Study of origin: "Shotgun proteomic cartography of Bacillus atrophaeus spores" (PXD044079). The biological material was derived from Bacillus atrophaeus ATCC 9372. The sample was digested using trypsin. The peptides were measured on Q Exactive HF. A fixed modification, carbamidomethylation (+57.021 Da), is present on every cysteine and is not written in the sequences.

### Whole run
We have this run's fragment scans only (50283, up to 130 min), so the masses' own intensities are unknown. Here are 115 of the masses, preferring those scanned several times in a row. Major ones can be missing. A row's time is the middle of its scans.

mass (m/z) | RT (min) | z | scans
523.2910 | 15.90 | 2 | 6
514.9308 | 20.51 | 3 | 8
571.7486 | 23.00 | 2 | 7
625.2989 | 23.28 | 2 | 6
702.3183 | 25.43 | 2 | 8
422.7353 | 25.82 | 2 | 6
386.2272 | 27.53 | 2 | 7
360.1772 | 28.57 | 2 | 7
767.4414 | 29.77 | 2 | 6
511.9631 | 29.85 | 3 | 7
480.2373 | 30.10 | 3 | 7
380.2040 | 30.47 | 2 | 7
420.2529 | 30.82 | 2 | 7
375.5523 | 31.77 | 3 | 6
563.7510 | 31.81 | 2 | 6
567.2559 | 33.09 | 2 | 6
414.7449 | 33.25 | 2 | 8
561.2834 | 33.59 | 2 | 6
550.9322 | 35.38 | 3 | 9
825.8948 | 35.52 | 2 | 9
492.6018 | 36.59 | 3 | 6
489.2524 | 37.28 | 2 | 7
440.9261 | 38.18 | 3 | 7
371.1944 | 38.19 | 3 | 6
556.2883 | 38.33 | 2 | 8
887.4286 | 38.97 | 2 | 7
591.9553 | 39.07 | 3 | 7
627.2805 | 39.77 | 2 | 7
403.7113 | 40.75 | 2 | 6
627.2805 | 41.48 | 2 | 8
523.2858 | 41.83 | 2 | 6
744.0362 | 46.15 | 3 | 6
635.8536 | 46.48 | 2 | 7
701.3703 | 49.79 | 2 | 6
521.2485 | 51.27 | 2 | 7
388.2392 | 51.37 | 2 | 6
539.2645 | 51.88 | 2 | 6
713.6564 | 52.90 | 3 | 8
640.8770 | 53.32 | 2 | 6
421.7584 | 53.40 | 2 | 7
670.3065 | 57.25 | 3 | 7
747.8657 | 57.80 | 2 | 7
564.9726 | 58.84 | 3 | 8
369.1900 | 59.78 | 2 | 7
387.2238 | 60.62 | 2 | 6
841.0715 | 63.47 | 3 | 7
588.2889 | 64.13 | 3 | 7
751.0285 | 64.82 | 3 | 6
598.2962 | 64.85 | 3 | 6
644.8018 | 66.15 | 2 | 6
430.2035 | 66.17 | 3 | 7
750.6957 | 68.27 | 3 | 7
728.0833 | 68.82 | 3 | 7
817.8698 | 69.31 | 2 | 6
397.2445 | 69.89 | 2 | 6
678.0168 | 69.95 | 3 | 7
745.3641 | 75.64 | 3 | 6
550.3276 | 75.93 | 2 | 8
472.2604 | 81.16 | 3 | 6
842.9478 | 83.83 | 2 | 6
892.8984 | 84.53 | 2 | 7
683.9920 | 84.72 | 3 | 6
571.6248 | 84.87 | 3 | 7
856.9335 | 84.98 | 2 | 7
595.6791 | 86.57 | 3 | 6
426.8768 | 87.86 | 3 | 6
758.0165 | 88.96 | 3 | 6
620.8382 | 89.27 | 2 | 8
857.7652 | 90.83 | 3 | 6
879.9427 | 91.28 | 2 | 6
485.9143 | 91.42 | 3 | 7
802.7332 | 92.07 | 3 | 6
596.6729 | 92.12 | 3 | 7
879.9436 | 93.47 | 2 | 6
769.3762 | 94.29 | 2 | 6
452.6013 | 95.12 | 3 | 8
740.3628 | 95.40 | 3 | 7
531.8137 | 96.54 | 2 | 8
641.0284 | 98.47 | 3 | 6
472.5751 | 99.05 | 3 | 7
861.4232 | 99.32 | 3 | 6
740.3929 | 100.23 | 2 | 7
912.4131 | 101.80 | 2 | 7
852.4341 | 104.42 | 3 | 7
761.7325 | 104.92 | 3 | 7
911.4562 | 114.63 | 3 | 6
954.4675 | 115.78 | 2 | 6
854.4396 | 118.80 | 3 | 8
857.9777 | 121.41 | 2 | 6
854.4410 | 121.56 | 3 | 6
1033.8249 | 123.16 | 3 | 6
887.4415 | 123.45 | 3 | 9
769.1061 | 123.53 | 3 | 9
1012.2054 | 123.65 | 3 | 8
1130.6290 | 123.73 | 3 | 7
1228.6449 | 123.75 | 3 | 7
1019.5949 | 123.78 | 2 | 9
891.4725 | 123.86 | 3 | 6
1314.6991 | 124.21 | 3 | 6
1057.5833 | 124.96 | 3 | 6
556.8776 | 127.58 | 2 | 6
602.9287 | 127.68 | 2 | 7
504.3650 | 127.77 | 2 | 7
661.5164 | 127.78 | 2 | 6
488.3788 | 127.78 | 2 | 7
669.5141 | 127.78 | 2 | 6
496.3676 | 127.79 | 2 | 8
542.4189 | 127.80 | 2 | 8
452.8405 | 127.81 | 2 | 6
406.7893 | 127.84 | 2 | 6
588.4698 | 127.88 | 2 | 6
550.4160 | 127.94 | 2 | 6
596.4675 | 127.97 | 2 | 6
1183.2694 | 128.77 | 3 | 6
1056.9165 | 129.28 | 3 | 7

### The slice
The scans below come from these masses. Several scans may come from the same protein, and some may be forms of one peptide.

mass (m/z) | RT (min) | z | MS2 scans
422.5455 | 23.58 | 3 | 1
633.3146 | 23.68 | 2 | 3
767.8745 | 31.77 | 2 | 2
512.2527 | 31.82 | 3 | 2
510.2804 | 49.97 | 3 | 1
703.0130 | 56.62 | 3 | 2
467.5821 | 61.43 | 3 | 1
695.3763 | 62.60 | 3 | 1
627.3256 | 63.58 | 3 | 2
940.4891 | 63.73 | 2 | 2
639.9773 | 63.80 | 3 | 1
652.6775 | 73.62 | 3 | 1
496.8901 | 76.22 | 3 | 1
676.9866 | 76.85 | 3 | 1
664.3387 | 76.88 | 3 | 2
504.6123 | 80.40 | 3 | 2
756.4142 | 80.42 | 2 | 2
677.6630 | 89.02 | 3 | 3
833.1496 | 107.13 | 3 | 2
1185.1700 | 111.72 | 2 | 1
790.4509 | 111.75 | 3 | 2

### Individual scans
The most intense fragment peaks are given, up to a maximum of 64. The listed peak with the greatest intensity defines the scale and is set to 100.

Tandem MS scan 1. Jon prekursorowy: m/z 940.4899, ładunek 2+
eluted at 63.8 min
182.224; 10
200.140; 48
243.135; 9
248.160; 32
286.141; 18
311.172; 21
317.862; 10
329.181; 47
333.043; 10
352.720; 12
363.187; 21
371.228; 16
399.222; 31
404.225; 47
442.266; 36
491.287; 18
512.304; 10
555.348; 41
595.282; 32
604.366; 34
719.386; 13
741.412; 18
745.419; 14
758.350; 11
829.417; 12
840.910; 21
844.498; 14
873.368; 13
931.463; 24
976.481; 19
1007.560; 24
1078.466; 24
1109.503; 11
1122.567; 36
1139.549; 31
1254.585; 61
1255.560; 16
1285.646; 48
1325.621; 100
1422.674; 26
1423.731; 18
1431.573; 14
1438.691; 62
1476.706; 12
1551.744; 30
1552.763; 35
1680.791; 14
Match: AKEIIADYEQDLKDTK
Match confidence: confident, 99%
Protein: Iron hydroxamate-binding lipoprotein (BATR1942_19455, A0ABM5M3R6)
Marked peaks:
200.140  b2
243.135  EI internal
248.160  y2
311.172  b3-H2O
329.181  b3
363.187  y3
371.228  KEI internal
442.266  b4
491.287  y4
555.348  b5
604.366  y5
719.386  y6
741.412  b7
840.910  y14^2
976.481  y8
1139.549  y9
1254.585  y10
1325.621  y11
1438.691  y12
Apparently also in the isolation window: AKEEHYDYVILDTAGR (2+), giving y4 404.225, b5 595.282, y7 745.419, b6 758.350, b7 873.368, y11 1285.646, b12 1476.706, y13 1551.744, y14 1680.791

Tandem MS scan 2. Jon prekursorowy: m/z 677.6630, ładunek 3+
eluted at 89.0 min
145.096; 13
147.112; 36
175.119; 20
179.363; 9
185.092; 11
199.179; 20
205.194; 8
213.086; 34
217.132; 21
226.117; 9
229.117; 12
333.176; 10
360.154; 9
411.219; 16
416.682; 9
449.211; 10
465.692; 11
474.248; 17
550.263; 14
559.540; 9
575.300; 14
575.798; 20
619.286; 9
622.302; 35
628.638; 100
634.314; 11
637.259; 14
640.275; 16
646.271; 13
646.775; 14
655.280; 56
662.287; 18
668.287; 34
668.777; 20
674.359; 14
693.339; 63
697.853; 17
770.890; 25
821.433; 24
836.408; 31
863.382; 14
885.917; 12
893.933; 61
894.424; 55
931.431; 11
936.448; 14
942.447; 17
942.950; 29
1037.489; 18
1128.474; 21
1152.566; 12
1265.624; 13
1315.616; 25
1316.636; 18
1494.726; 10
Match: FPDMFKDITDKATSTGEK
Match confidence: confident, 99%
Protein: Iron hydroxamate-binding lipoprotein (BATR1942_19455, A0ABM5M3R6)
Marked peaks:
147.112  y1
217.132  a2
333.176  y3
360.154  b3
411.219  y8^2
575.798  y11^2
619.286  PDMFK internal
622.302  y6
628.638  y17^3
693.339  y7
770.890  y14^2
821.433  y8
836.408  y15^2
863.382  b7-H2O
893.933  y16^2
936.448  y9
942.447  y17^2
942.950  y17^2 isotope
1265.624  y12

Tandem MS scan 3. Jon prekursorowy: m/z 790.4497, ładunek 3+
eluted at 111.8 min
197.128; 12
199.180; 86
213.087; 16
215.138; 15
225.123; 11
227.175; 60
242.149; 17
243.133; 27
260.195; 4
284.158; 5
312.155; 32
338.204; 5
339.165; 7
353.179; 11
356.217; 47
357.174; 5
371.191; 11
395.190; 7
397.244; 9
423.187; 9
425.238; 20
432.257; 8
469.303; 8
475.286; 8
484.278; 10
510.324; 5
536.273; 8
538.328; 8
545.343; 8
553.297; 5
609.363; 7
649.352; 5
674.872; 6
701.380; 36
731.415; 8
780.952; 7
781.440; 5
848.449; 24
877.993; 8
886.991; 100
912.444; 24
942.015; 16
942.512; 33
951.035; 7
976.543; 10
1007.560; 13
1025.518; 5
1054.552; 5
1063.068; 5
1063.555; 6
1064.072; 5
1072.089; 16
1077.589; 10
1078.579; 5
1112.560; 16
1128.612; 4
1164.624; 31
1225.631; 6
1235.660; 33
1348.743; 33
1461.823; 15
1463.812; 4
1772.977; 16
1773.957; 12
Match: ILELQPDVILASTKFPENTIK
Match confidence: confident, 99%
Protein: Iron hydroxamate-binding lipoprotein (BATR1942_19455, A0ABM5M3R6)
Marked peaks:
197.128  TI-H2O internal
199.180  a2
213.087  PD internal
215.138  TI internal
225.123  LE-H2O internal
227.175  b2
242.149  LQ internal
243.133  LE internal
260.195  y2
312.155  PDV internal
338.204  b3-H2O
353.179  ELQ-H2O internal
356.217  b3
371.191  ELQ internal
425.238  PDVI internal
469.303  b4
475.286  y4
484.278  LELQ internal
609.363  PDVILA internal
674.872  y12^2
701.380  y6
731.415  y13^2
780.952  y14^2
848.449  y7
877.993  y16-H2O^2
886.991  y16^2
942.015  y17-H2O^2
942.512  y17-NH3^2
976.543  y8
1007.560  y18^2
1063.068  y19-H2O^2
1072.089  y19^2
1077.589  y9
1164.624  y10
1235.660  y11
1348.743  y12
1461.823  y13
1772.977  y16

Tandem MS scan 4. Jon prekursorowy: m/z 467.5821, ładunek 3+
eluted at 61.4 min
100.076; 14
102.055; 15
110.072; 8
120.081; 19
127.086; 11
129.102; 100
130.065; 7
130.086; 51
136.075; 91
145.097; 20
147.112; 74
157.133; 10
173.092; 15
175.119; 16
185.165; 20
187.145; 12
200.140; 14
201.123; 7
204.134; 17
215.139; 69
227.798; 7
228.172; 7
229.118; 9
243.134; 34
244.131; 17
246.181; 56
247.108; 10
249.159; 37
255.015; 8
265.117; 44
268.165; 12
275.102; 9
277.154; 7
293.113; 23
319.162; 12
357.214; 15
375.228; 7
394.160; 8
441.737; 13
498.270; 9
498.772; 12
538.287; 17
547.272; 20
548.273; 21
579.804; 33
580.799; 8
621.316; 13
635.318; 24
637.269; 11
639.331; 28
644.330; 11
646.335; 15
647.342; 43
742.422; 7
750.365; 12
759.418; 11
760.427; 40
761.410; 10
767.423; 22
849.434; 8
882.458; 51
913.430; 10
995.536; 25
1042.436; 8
Match: IEYLDKTYEVK
Match confidence: confident, 99%
Protein: Iron hydroxamate-binding lipoprotein (BATR1942_19455, A0ABM5M3R6)
Marked peaks:
102.055  imm E
129.102  y1-H2O
130.086  y1-NH3
136.075  imm Y
147.112  y1
201.123  LD-CO internal
215.139  a2
228.172  y2-H2O
229.118  LD internal
243.134  b2
246.181  y2
247.108  TY-H2O internal
249.159  YL-CO internal
265.117  TY internal
275.102  EY-H2O internal
277.154  YL internal
293.113  EY internal
357.214  y3-H2O
375.228  y3
394.160  TYE internal
441.737  y7^2
498.270  y8^2
538.287  y4
579.804  y9^2
621.316  y5-H2O
635.318  y10-H2O^2
639.331  y5
644.330  y10^2
767.423  y6
882.458  y7
995.536  y8
Apparently also in the isolation window: ATLVDIDGK (2+), giving b2 173.092, y2 204.134, y3 319.162, y5 547.272, y6 646.335, y7 759.418

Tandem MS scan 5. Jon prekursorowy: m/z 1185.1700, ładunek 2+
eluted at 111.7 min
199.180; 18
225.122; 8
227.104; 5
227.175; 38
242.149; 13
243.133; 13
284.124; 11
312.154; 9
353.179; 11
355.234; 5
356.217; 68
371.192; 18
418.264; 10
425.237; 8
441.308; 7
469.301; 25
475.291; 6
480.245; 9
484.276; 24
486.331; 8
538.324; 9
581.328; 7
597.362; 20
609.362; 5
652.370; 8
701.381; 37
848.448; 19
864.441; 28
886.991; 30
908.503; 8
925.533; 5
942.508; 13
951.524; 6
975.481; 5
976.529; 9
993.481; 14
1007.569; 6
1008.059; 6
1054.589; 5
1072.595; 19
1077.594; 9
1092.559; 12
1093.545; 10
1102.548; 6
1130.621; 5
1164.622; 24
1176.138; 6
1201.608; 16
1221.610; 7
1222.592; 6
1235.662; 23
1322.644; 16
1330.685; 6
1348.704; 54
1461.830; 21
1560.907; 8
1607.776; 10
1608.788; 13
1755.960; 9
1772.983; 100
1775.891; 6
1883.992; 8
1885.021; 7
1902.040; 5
Same neutral mass as scan 3, at another charge and at about the same time. The peaks in common include that scan's y7, y9, y10, y11, y13, y16, y16^2 and y18^2.
Match: ILELQPDVILASTKFPENTIK
Match confidence: confident, 99%
Protein: Iron hydroxamate-binding lipoprotein (BATR1942_19455, A0ABM5M3R6)
Marked peaks:
199.180  a2
225.122  LE-H2O internal
227.104  PE internal
227.175  b2
242.149  LQ internal
243.133  LE internal
312.154  PDV internal
353.179  ELQ-H2O internal
356.217  b3
371.192  ELQ internal
425.237  PDVI internal
441.308  a4
469.301  b4
475.291  y4
484.276  LELQ internal
538.324  PDVIL internal
597.362  b5
609.362  PDVILA internal
701.381  y6
848.448  y7
886.991  y16^2
908.503  b8
942.508  y17-NH3^2
1007.569  y18^2
1077.594  y9
1164.622  y10
1235.662  y11
1461.830  y13
1560.907  y14
1755.960  y16-NH3
1772.983  y16
1883.992  y17-NH3

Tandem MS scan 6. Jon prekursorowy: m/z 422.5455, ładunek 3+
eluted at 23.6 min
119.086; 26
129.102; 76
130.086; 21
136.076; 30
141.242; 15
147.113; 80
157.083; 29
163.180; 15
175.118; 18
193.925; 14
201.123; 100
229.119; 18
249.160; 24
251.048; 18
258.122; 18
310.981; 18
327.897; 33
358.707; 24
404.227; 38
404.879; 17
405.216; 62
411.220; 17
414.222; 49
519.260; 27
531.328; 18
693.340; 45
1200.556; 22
Against scan 2, this peptide measures about 765.35 Da lighter. Recurring here: scan 2's y1, y7 and y8^2.
Match: DITDKATSTGEK
Match confidence: fairly confident, 90%
Protein: Iron hydroxamate-binding lipoprotein (BATR1942_19455, A0ABM5M3R6)
Marked peaks:
129.102  y1-H2O
130.086  y1-NH3
147.113  y1
201.123  a2
229.119  b2
411.220  y8^2
519.260  y10^2
693.340  y7

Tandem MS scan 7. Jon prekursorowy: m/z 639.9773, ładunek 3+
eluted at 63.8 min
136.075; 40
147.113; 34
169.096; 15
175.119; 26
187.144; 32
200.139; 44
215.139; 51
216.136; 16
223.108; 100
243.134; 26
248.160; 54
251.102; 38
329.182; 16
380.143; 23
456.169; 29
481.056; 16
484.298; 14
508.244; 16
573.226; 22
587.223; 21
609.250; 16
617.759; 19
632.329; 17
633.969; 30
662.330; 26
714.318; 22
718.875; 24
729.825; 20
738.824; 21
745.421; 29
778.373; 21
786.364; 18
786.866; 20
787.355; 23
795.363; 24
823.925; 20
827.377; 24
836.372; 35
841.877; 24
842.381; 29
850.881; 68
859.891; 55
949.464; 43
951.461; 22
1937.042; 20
Match: AKEIIADYEQDLKDTK, carrying a potassium ion in place of a proton (+37.956 Da) at an undetermined site
Match confidence: tentative, 40%
Protein: Iron hydroxamate-binding lipoprotein (BATR1942_19455, A0ABM5M3R6), if the peptide is right
Marked peaks:
136.075  imm Y
147.113  y1
200.139  b2
248.160  y2
329.182  b3
633.969  p-H2O^3
714.318  b12^2
729.825  y12-H2O^2
738.824  y12^2
778.373  b13^2
786.364  y13-H2O^2
786.866  y13-NH3^2
795.363  y13^2
827.377  b14-NH3^2
850.881  y14-H2O^2
859.891  y14^2

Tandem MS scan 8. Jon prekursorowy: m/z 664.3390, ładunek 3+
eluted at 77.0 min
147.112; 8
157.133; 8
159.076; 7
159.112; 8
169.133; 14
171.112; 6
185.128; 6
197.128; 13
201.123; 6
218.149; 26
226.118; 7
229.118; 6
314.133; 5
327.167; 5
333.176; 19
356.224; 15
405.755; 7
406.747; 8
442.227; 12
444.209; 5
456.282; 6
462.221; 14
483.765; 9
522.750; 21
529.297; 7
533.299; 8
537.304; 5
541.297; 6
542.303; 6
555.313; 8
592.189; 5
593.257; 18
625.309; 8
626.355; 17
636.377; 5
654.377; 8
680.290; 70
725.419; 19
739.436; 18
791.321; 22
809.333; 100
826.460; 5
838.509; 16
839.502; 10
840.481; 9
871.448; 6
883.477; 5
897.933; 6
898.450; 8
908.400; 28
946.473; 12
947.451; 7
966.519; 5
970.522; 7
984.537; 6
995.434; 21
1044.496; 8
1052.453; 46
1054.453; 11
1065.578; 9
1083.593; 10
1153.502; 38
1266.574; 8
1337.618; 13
Match: VPTDKIAITGSVESMEDAK
Match confidence: confident, 99%
Protein: Iron hydroxamate-binding lipoprotein (BATR1942_19455, A0ABM5M3R6)
Marked peaks:
147.112  y1
157.133  IA-CO internal
159.076  TG internal
169.133  a2
185.128  IA internal
197.128  b2
201.123  y2-NH3
218.149  y2
229.118  VE internal
314.133  PTD internal
333.176  y3
442.227  PTDK internal
444.209  y4-H2O
462.221  y4
533.299  b11-H2O^2
541.297  b5
542.303  b11^2
555.313  PTDKI internal
593.257  y5
636.377  b6-H2O
654.377  b6
680.290  y6
725.419  b7
791.321  y7-H2O
809.333  y7
838.509  b8
897.933  y17^2
908.400  y8
946.473  y18^2
995.434  y9
1052.453  y10
1065.578  b11-H2O
1083.593  b11
1153.502  y11
1266.574  y12
1337.618  y13

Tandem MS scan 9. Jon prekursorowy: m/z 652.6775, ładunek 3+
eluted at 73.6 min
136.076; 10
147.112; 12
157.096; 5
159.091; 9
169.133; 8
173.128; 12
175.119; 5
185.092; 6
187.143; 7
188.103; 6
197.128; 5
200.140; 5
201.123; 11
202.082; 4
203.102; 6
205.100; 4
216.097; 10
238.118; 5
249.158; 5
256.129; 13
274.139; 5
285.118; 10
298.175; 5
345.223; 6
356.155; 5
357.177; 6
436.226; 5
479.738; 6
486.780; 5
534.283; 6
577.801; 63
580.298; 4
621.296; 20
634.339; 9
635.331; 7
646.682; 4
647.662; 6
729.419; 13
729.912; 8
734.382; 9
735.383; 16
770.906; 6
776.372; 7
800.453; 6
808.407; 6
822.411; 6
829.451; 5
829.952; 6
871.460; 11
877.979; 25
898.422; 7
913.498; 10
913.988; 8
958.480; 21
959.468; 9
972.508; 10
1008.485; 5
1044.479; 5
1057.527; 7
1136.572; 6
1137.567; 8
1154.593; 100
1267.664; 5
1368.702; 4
Match: LSNTATTIPVSHISSNWK
Match confidence: confident, 99%
Protein: Iron hydroxamate-binding lipoprotein (BATR1942_19455, A0ABM5M3R6)
Marked peaks:
147.112  y1
159.091  imm W
169.133  PV-CO internal
173.128  a2
185.092  TT-H2O internal
188.103  NT-CO internal
197.128  PV internal
201.123  b2
202.082  SN internal
203.102  TT internal
216.097  NT internal
256.129  TAT-H2O internal
274.139  TAT internal
436.226  y7^2
479.738  y8^2
577.801  y10^2
621.296  y5
634.339  y11^2
646.682  p-H2O^3
734.382  y6
735.383  y13^2
770.906  y14^2
958.480  y8
1057.527  y9
1136.572  y10-H2O
1137.567  y10-NH3
1154.593  y10
1267.664  y11
1368.702  y12

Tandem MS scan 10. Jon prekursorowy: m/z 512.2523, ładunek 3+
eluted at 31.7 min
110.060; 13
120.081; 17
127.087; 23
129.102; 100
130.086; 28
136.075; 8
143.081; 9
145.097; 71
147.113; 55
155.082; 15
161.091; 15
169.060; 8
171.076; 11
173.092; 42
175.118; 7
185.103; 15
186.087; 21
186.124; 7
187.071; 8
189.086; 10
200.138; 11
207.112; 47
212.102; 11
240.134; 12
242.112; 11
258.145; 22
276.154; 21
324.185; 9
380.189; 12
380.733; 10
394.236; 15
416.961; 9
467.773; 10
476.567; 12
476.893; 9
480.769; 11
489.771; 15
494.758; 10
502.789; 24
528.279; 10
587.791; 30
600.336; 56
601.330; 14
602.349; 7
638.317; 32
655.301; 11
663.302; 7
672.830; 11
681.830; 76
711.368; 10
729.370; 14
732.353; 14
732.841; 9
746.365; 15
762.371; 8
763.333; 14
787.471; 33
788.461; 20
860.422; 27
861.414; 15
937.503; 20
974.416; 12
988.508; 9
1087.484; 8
Match: ATSTGEKMEPNIEK
Match confidence: confident, 99%
Protein: Iron hydroxamate-binding lipoprotein (BATR1942_19455, A0ABM5M3R6)
Marked peaks:
129.102  y1-H2O
130.086  y1-NH3
145.097  a2
147.113  y1
155.082  b2-H2O
161.091  TS-CO internal
169.060  GE-H2O internal
171.076  TS-H2O internal
173.092  b2
187.071  GE internal
189.086  TS internal
212.102  PN internal
242.112  b3-H2O
258.145  y2-H2O
276.154  y2
494.758  y8^2
587.791  y10^2
600.336  y5
638.317  y11^2
672.830  y12-H2O^2
681.830  y12^2
711.368  y6-H2O
729.370  y6
732.353  y13^2
860.422  y7
988.508  y8

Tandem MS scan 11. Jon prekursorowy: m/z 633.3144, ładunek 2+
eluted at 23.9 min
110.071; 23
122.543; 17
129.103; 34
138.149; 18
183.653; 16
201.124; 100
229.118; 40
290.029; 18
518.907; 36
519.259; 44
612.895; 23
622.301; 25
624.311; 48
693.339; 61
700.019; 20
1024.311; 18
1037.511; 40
The same neutral mass as scan 6, in a different charge state and at about the same time. The peaks in common include scan 6's b2, y7 and y10^2.
Match: DITDKATSTGEK
Match confidence: fairly confident, 90%
Protein: Iron hydroxamate-binding lipoprotein (BATR1942_19455, A0ABM5M3R6)
Marked peaks:
129.103  y1-H2O
201.124  a2
229.118  b2
519.259  y10^2
622.301  y6
624.311  p-H2O^2
693.339  y7
1037.511  y10

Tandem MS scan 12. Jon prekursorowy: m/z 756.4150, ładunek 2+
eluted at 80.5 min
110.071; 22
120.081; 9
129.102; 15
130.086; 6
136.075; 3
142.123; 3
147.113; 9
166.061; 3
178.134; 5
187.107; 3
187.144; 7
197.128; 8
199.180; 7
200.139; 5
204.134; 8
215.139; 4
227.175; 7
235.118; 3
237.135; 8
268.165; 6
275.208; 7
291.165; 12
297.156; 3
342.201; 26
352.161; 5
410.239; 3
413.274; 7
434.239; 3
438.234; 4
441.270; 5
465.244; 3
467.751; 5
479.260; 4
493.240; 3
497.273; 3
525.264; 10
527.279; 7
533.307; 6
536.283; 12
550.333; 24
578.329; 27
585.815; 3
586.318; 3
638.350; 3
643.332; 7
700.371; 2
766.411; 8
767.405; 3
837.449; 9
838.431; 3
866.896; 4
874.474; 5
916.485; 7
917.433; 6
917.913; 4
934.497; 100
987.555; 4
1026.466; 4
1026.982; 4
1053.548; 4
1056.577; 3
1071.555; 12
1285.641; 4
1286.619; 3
Match: LLDVHPAGAISFSGK
Match confidence: confident, 99%
Protein: Iron hydroxamate-binding lipoprotein (BATR1942_19455, A0ABM5M3R6)
Marked peaks:
110.071  imm H
120.081  imm F
129.102  y1-H2O
130.086  y1-NH3
147.113  y1
187.107  y2-NH3
199.180  a2
204.134  y2
227.175  b2
235.118  HP internal
237.135  VH internal
291.165  y3
297.156  PAGA internal
342.201  b3
352.161  DVH internal
410.239  PAGAI internal
413.274  a4
438.234  y4
441.270  b4
465.244  LDVH internal
467.751  y10^2
497.273  PAGAIS internal
525.264  y5
527.279  y11-H2O^2
536.283  y11^2
550.333  a5
578.329  b5
585.815  y12^2
586.318  y12^2 isotope
638.350  y6
643.332  y13^2
766.411  y8
837.449  y9
874.474  b9
916.485  y10-H2O
934.497  y10
987.555  b10
1053.548  y11-H2O
1056.577  b11-H2O
1071.555  y11
1285.641  y13

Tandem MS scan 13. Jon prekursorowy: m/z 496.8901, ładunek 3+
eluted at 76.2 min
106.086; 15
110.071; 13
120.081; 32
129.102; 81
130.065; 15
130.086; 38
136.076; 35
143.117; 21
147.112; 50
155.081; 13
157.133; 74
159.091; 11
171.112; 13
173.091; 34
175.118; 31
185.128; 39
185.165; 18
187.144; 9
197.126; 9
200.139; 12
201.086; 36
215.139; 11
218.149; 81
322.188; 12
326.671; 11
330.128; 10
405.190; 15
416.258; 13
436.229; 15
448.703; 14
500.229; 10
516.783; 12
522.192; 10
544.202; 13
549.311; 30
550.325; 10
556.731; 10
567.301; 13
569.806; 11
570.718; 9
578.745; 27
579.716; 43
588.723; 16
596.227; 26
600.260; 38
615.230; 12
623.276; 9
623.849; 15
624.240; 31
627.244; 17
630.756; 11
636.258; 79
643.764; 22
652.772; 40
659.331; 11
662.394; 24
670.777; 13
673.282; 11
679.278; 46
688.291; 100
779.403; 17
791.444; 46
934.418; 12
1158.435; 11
Match: IAITGSVESMEDAK and a calcium ion in place of two protons (+37.947 Da), position not fixed by the fragments
Match confidence: tentative, 40%
Protein: Iron hydroxamate-binding lipoprotein (BATR1942_19455, A0ABM5M3R6), if the peptide is right
Marked peaks:
129.102  y1-H2O
130.086  y1-NH3
147.112  y1
157.133  a2
185.128  b2
200.139  y2-H2O
218.149  y2
596.227  y11^2
643.764  y12-H2O^2
652.772  y12^2
679.278  y13-H2O^2
688.291  y13^2

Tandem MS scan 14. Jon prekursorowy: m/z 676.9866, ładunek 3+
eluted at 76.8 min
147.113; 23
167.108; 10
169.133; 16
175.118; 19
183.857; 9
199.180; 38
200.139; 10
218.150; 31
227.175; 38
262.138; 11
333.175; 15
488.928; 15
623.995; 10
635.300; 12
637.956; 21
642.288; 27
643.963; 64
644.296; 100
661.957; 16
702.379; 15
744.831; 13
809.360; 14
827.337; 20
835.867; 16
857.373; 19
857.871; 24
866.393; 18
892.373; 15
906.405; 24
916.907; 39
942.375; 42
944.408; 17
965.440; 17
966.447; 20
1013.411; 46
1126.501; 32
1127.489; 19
Match: VPTDKIAITGSVESMEDAK with a calcium ion in place of two protons (+37.947 Da); the site is not settled
Match confidence: tentative, 40%
Protein: Iron hydroxamate-binding lipoprotein (BATR1942_19455, A0ABM5M3R6), if the peptide is right
Marked peaks:
147.113  y1
169.133  a2
200.139  y2-H2O
218.150  y2
333.175  y3
643.963  y18^3
644.296  y18^3 isotope
744.831  y14^2
857.871  y16-NH3^2
866.393  y16^2
906.405  b17^2
916.907  y17^2
965.440  y18^2

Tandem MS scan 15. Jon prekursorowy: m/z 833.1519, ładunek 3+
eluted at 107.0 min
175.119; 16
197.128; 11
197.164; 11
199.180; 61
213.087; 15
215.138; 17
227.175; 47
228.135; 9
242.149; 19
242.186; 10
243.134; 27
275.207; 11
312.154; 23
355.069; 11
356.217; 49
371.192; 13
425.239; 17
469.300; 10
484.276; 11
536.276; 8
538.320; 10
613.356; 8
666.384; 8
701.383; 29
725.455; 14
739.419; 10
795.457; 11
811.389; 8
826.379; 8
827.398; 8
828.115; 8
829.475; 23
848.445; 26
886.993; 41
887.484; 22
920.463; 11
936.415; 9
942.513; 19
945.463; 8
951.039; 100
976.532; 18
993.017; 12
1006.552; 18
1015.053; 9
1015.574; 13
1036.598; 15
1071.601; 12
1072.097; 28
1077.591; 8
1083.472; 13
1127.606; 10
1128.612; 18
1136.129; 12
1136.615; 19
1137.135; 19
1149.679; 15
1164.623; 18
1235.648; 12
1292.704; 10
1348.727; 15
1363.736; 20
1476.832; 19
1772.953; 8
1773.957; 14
Relative to scan 3, the neutral mass is about 128.11 Da heavier. The peaks in common include that scan's b2, b3 and b4. Moved by the same mass, divided by the ion's charge: scan 3's y6 to 829.475 (y7 here), y10 to 1292.704 (y11 here), y12 to 1476.832 (y13 here), y13^2 to 795.457 (y14^2 here), y16^2 to 951.039 (y17^2 here).
Match: ILELQPDVILASTKFPENTIKK
Match confidence: confident, 98%
Protein: Iron hydroxamate-binding lipoprotein (BATR1942_19455, A0ABM5M3R6)
Marked peaks:
197.128  TI-H2O internal
199.180  a2
213.087  PD internal
215.138  TI internal
227.175  b2
242.149  LQ internal
242.186  IK internal
243.134  LE internal
275.207  y2
312.154  PDV internal
356.217  b3
371.192  ELQ internal
425.239  PDVI internal
469.300  b4
484.276  LELQ internal
538.320  PDVIL internal
795.457  y14^2
829.475  y7
942.513  y17-NH3^2
951.039  y17^2
976.532  y8
1006.552  y18-NH3^2
1015.053  y18^2
1071.601  y19^2
1072.097  y19^2 isotope
1127.606  y20-NH3^2
1136.129  y20^2
1292.704  y11
1363.736  y12
1476.832  y13

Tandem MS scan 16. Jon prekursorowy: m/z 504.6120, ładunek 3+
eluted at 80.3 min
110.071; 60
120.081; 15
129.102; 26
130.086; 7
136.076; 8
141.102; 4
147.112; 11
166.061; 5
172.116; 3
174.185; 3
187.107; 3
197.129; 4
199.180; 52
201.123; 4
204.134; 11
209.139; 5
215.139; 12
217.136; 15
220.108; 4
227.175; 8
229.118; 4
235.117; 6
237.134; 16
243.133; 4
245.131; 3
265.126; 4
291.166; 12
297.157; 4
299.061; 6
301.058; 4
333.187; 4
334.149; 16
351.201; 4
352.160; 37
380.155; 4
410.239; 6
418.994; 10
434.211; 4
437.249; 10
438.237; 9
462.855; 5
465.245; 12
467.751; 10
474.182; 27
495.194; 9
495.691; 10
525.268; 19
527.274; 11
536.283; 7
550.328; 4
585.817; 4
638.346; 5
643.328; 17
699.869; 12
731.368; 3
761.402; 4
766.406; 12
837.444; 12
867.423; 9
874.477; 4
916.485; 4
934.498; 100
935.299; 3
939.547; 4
Same neutral mass as scan 12, in a different charge state and at about the same time. Recurring here: that scan's y6, y8, y9, y10, y10^2, y11^2, y12^2 and y13^2.
Match: LLDVHPAGAISFSGK
Match confidence: confident, 99%
Protein: Iron hydroxamate-binding lipoprotein (BATR1942_19455, A0ABM5M3R6)
Marked peaks:
110.071  imm H
120.081  imm F
129.102  y1-H2O
130.086  y1-NH3
147.112  y1
187.107  y2-NH3
199.180  a2
201.123  IS internal
204.134  y2
209.139  VH-CO internal
227.175  b2
229.118  LD internal
235.117  HP internal
237.134  VH internal
291.166  y3
297.157  PAGA internal
352.160  DVH internal
410.239  PAGAI internal
438.237  y4
465.245  LDVH internal
467.751  y10^2
525.268  y5
527.274  y11-H2O^2
536.283  y11^2
585.817  y12^2
638.346  y6
643.328  y13^2
699.869  y14^2
766.406  y8
837.444  y9
874.477  b9
916.485  y10-H2O
934.498  y10

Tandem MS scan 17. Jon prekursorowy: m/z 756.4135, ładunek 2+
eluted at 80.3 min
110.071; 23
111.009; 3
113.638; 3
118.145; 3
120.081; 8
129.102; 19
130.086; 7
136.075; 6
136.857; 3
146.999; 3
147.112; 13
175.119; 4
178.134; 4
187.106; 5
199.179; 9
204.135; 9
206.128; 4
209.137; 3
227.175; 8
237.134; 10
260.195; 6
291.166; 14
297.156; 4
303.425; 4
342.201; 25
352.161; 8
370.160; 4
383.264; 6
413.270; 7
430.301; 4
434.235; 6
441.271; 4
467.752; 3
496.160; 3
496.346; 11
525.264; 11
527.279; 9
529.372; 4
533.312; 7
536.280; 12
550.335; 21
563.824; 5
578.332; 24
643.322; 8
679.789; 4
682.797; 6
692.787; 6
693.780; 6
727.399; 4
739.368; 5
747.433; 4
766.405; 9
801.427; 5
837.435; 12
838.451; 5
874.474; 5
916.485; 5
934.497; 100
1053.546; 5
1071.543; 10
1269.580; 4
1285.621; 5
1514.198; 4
The same neutral mass as scan 16, at another charge and at about the same time. The peaks in common include scan 16's y3, y5, y8, y9, y10, y10^2, y11^2 and y13^2.
Match: LLDVHPAGAISFSGK
Match confidence: confident, 99%
Protein: Iron hydroxamate-binding lipoprotein (BATR1942_19455, A0ABM5M3R6)
Marked peaks:
110.071  imm H
120.081  imm F
129.102  y1-H2O
130.086  y1-NH3
147.112  y1
187.106  y2-NH3
199.179  a2
204.135  y2
209.137  VH-CO internal
227.175  b2
237.134  VH internal
291.166  y3
297.156  PAGA internal
342.201  b3
352.161  DVH internal
441.271  b4
467.752  y10^2
525.264  y5
527.279  y11-H2O^2
536.280  y11^2
550.335  a5
578.332  b5
643.322  y13^2
766.405  y8
837.435  y9
874.474  b9
916.485  y10-H2O
934.497  y10
1053.546  y11-H2O
1071.543  y11

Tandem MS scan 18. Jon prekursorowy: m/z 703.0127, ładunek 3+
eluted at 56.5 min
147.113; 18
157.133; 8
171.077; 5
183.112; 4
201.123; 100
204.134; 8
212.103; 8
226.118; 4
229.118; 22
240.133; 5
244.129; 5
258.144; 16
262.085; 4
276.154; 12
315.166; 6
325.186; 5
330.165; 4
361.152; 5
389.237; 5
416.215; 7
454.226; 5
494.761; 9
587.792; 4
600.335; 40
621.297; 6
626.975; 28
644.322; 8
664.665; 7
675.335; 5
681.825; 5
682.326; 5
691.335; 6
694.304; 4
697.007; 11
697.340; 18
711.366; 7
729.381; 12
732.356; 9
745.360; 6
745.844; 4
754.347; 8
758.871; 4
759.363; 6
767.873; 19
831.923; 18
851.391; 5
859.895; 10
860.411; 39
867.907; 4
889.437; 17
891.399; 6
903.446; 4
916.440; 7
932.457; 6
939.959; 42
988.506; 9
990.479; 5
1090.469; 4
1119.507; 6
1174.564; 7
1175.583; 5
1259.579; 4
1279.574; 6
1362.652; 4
Against scan 10, this peptide measures about 572.28 Da heavier. The peaks in common include scan 10's y5, y6, y7, y8, y8^2, y10^2, y12^2 and y13^2. Shifted by that mass: that scan's b2 to 745.360 (b7 here).
Match: DITDKATSTGEKMEPNIEK
Match confidence: confident, 99%
Protein: Iron hydroxamate-binding lipoprotein (BATR1942_19455, A0ABM5M3R6)
Marked peaks:
147.113  y1
201.123  a2
212.103  PN internal
229.118  b2
244.129  DK internal
258.144  y2-H2O
276.154  y2
315.166  DKA internal
325.186  PNI internal
330.165  b3
389.237  y3
416.215  TDKA internal
454.226  EPNI internal
494.761  y8^2
587.792  y10^2
600.335  y5
626.975  y17^3
644.322  b6
664.665  y18^3
681.825  y12^2
682.326  y12^2 isotope
697.007  p-H2O^3
697.340  p-NH3^3
711.366  y6-H2O
729.381  y6
732.356  y13^2
745.360  b7
745.844  b14-NH3^2
754.347  b14^2
758.871  y14-H2O^2
759.363  y14-NH3^2
767.873  y14^2
831.923  y15^2
851.391  b16-NH3^2
859.895  b16^2
860.411  y7
889.437  y16^2
916.440  b17^2
939.959  y17^2
988.506  y8
990.479  b10
1119.507  b11
1174.564  y10
1362.652  y12

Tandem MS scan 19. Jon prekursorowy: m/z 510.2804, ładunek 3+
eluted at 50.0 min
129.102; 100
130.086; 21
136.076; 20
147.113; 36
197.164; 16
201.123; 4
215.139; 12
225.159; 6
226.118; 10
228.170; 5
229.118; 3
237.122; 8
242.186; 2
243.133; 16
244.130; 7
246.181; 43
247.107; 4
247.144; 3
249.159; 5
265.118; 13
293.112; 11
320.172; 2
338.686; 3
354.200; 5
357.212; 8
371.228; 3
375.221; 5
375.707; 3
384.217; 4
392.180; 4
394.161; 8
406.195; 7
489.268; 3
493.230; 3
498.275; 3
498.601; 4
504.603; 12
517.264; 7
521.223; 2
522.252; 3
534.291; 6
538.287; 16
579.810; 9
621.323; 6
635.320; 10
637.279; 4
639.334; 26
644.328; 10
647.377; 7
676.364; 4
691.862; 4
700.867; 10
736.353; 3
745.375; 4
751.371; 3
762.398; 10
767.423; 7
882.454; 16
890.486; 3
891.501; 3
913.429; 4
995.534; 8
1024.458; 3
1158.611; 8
Against scan 4, the neutral mass is about 128.09 Da heavier. Shared peaks include scan 4's y4, y5, y6, y7, y8, y8^2, y9^2 and y10^2. Shifted by that mass: that scan's b2 to 371.228 (b3 here).
Match: KIEYLDKTYEVK
Match confidence: confident, 99%
Protein: Iron hydroxamate-binding lipoprotein (BATR1942_19455, A0ABM5M3R6)
Marked peaks:
129.102  y1-H2O
130.086  y1-NH3
136.076  imm Y
147.113  y1
201.123  LD-CO internal
215.139  IE-CO internal
225.159  b2-NH3
228.170  y2-H2O
229.118  LD internal
237.122  TY-CO internal
242.186  b2
243.133  IE internal
244.130  DK internal
246.181  y2
247.107  TY-H2O internal
265.118  TY internal
293.112  EY internal
320.172  y5^2
354.200  b3-NH3
357.212  y3-H2O
371.228  b3
375.221  y3
375.707  y6-NH3^2
384.217  y6^2
392.180  YLD internal
394.161  TYE internal
406.195  IEY internal
489.268  y8-H2O^2
493.230  TYEV internal
498.275  y8^2
504.603  p-NH3^3
517.264  b4-NH3
521.223  EYLD internal
522.252  KTYE internal
534.291  b4
538.287  y4
579.810  y9^2
621.323  y5-H2O
635.320  y10-H2O^2
639.334  y5
644.328  y10^2
647.377  b5
691.862  b11^2
700.867  y11^2
745.375  b6-NH3
762.398  b6
767.423  y6
882.454  y7
890.486  b7
995.534  y8
1158.611  y9

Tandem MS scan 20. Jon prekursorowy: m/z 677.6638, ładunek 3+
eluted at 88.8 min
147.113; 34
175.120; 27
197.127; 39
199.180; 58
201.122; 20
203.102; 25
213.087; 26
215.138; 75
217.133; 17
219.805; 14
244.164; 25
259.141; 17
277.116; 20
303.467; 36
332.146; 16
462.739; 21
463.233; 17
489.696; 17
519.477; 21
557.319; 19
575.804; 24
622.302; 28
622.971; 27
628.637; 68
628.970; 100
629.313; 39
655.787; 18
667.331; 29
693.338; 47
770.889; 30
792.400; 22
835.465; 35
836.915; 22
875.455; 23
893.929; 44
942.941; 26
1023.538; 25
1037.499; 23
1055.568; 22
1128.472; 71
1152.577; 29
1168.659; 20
The same precursor as scan 2 and at about the same time. Recurring here: that scan's y1, y6, y7, y11^2, y14^2, y16^2 and y17^3.
Match: FPDMFKDITDKATSTGEK
Match confidence: fairly confident, 90%
Protein: Iron hydroxamate-binding lipoprotein (BATR1942_19455, A0ABM5M3R6)
Marked peaks:
147.113  y1
217.133  a2
575.804  y11^2
622.302  y6
628.637  y17^3
628.970  y17^3 isotope
693.338  y7
770.889  y14^2
893.929  y16^2
942.941  b17^2
1037.499  y10

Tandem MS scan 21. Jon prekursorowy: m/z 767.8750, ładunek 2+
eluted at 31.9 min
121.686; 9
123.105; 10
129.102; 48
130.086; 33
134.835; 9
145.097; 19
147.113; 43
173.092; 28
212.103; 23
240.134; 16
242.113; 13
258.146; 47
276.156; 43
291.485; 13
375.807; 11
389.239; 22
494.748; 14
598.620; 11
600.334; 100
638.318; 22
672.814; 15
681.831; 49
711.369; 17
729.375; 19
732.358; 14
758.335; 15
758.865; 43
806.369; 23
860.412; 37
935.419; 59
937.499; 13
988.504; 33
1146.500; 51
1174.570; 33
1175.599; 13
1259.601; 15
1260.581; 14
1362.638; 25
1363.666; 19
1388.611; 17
The same neutral mass as scan 10, at another charge and at about the same time. Shared peaks include that scan's y2, y5, y6, y7, y8, y11^2, y12^2 and y13^2.
Match: ATSTGEKMEPNIEK
Match confidence: confident, 99%
Protein: Iron hydroxamate-binding lipoprotein (BATR1942_19455, A0ABM5M3R6)
Marked peaks:
129.102  y1-H2O
130.086  y1-NH3
145.097  a2
147.113  y1
173.092  b2
212.103  PN internal
242.113  b3-H2O
258.146  y2-H2O
276.156  y2
389.239  y3
600.334  y5
638.318  y11^2
672.814  y12-H2O^2
681.831  y12^2
711.369  y6-H2O
729.375  y6
732.358  y13^2
758.865  p-H2O^2
806.369  b8
860.412  y7
935.419  b9
988.504  y8
1146.500  b11
1174.570  y10
1259.601  b12
1362.638  y12
1388.611  b13

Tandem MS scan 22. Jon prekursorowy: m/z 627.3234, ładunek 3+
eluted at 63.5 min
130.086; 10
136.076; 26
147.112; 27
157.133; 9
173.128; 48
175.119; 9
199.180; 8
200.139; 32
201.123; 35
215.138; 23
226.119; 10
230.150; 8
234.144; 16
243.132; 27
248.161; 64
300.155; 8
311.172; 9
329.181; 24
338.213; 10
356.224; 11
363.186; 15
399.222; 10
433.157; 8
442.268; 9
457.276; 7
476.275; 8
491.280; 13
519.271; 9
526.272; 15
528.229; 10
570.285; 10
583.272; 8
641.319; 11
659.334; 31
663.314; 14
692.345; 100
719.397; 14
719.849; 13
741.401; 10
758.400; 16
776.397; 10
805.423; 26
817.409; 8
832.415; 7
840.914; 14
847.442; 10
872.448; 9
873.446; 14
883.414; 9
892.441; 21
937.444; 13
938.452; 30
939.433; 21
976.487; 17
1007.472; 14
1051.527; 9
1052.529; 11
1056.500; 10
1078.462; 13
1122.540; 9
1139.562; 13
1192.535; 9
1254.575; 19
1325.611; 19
The same neutral mass as scan 1, in a different charge state and at about the same time. The peaks in common include scan 1's y3, y4, y6, y8, y9, y10, y11 and y14^2.
Match: AKEIIADYEQDLKDTK
Match confidence: fairly confident, 90%
Protein: Iron hydroxamate-binding lipoprotein (BATR1942_19455, A0ABM5M3R6)
Marked peaks:
130.086  y1-NH3
136.076  imm Y
147.112  y1
200.139  b2
230.150  y2-H2O
248.161  y2
300.155  IAD internal
311.172  b3-H2O
329.181  b3
363.186  y3
442.268  b4
491.280  y4
570.285  y9^2
663.314  y11^2
719.397  y6
719.849  y12^2
741.401  b7
776.397  y13^2
832.415  y14-NH3^2
840.914  y14^2
847.442  y7
976.487  y8
1122.540  y9-NH3
1139.562  y9
1254.575  y10
1325.611  y11

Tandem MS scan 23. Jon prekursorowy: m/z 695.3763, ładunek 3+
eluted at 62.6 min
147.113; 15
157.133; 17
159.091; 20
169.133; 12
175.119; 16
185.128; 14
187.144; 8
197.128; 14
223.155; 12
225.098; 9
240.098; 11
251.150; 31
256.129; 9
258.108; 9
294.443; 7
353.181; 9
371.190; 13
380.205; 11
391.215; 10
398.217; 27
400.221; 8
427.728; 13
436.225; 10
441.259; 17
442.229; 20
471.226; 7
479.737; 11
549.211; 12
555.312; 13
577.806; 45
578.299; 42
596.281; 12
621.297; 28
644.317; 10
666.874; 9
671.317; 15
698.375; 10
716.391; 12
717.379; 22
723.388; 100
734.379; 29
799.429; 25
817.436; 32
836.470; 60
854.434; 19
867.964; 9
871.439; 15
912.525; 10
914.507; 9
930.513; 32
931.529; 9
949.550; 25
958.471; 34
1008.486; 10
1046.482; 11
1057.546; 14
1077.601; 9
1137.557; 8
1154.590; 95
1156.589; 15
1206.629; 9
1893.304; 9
Compared with scan 9, the neutral mass is about 128.10 Da heavier. The peaks in common include scan 9's y5, y6, y7^2, y8, y8^2, y9, y10 and y10^2.
Match: KLSNTATTIPVSHISSNWK
Match confidence: confident, 99%
Protein: Iron hydroxamate-binding lipoprotein (BATR1942_19455, A0ABM5M3R6)
Marked peaks:
147.113  y1
159.091  imm W
169.133  PV-CO internal
197.128  PV internal
223.155  HI-CO internal
225.098  SH internal
251.150  HI internal
400.221  b8-H2O^2
436.225  y7^2
471.226  y8-NH3^2
479.737  y8^2
555.312  b11-NH3^2
577.806  y10^2
621.297  y5
666.874  b13-H2O^2
698.375  b7-H2O
716.391  b7
734.379  y6
799.429  b8-H2O
817.436  b8
867.964  b17-NH3^2
871.439  y7
912.525  b9-H2O
930.513  b9
958.471  y8
1057.546  y9
1137.557  y10-NH3
1154.590  y10
Apparently also in the isolation window: AIEQILPSNHIR (2+), giving y1 175.119, b2 185.128, b4 442.229, y6 723.388, y7 836.470, y8 949.550

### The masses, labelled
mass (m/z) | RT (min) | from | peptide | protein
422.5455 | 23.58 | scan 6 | DITDKATSTGEK | Iron hydroxamate-binding lipoprotein (A0ABM5M3R6)
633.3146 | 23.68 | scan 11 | DITDKATSTGEK | Iron hydroxamate-binding lipoprotein (A0ABM5M3R6)
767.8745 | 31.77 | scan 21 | ATSTGEKMEPNIEK | Iron hydroxamate-binding lipoprotein (A0ABM5M3R6)
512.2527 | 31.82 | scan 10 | ATSTGEKMEPNIEK | Iron hydroxamate-binding lipoprotein (A0ABM5M3R6)
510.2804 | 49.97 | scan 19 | KIEYLDKTYEVK | Iron hydroxamate-binding lipoprotein (A0ABM5M3R6)
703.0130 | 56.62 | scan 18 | DITDKATSTGEKMEPNIEK | Iron hydroxamate-binding lipoprotein (A0ABM5M3R6)
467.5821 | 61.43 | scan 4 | IEYLDKTYEVK | Iron hydroxamate-binding lipoprotein (A0ABM5M3R6)
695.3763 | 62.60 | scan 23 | KLSNTATTIPVSHISSNWK | Iron hydroxamate-binding lipoprotein (A0ABM5M3R6)
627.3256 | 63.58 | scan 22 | AKEIIADYEQDLKDTK | Iron hydroxamate-binding lipoprotein (A0ABM5M3R6)
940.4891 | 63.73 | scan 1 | AKEIIADYEQDLKDTK | Iron hydroxamate-binding lipoprotein (A0ABM5M3R6)
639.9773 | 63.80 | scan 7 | AKEIIADYEQDLKDTK with a potassium ion in place of a proton (+37.956 Da) (unlocalised) (only a guess) | Iron hydroxamate-binding lipoprotein (A0ABM5M3R6), if the peptide is right
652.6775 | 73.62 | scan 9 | LSNTATTIPVSHISSNWK | Iron hydroxamate-binding lipoprotein (A0ABM5M3R6)
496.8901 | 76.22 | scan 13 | IAITGSVESMEDAK plus a calcium ion in place of two protons (+37.947 Da), site not determined (only a guess) | Iron hydroxamate-binding lipoprotein (A0ABM5M3R6), if the peptide is right
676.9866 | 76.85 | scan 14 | VPTDKIAITGSVESMEDAK with a calcium ion in place of two protons (+37.947 Da) (unlocalised) (only a guess) | Iron hydroxamate-binding lipoprotein (A0ABM5M3R6), if the peptide is right
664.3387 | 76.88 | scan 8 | VPTDKIAITGSVESMEDAK | Iron hydroxamate-binding lipoprotein (A0ABM5M3R6)
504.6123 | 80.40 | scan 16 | LLDVHPAGAISFSGK | Iron hydroxamate-binding lipoprotein (A0ABM5M3R6)
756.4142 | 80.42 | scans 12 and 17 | LLDVHPAGAISFSGK | Iron hydroxamate-binding lipoprotein (A0ABM5M3R6)
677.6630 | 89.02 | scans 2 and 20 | FPDMFKDITDKATSTGEK | Iron hydroxamate-binding lipoprotein (A0ABM5M3R6)
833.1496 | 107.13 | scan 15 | ILELQPDVILASTKFPENTIKK | Iron hydroxamate-binding lipoprotein (A0ABM5M3R6)
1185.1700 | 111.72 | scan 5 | ILELQPDVILASTKFPENTIK | Iron hydroxamate-binding lipoprotein (A0ABM5M3R6)
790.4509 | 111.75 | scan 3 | ILELQPDVILASTKFPENTIK | Iron hydroxamate-binding lipoprotein (A0ABM5M3R6)

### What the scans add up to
- Scans 1, 2, 3, 4, 5, 6, 8, 9, 10, 11, 12, 15, 16, 17, 18, 19, 20, 21, 22 and 23: 13 peptides of Iron hydroxamate-binding lipoprotein (BATR1942_19455, A0ABM5M3R6). These scans cover residues 40-150 and 166-181 of its 317 residues. Scans 7, 13 and 14 may belong here too.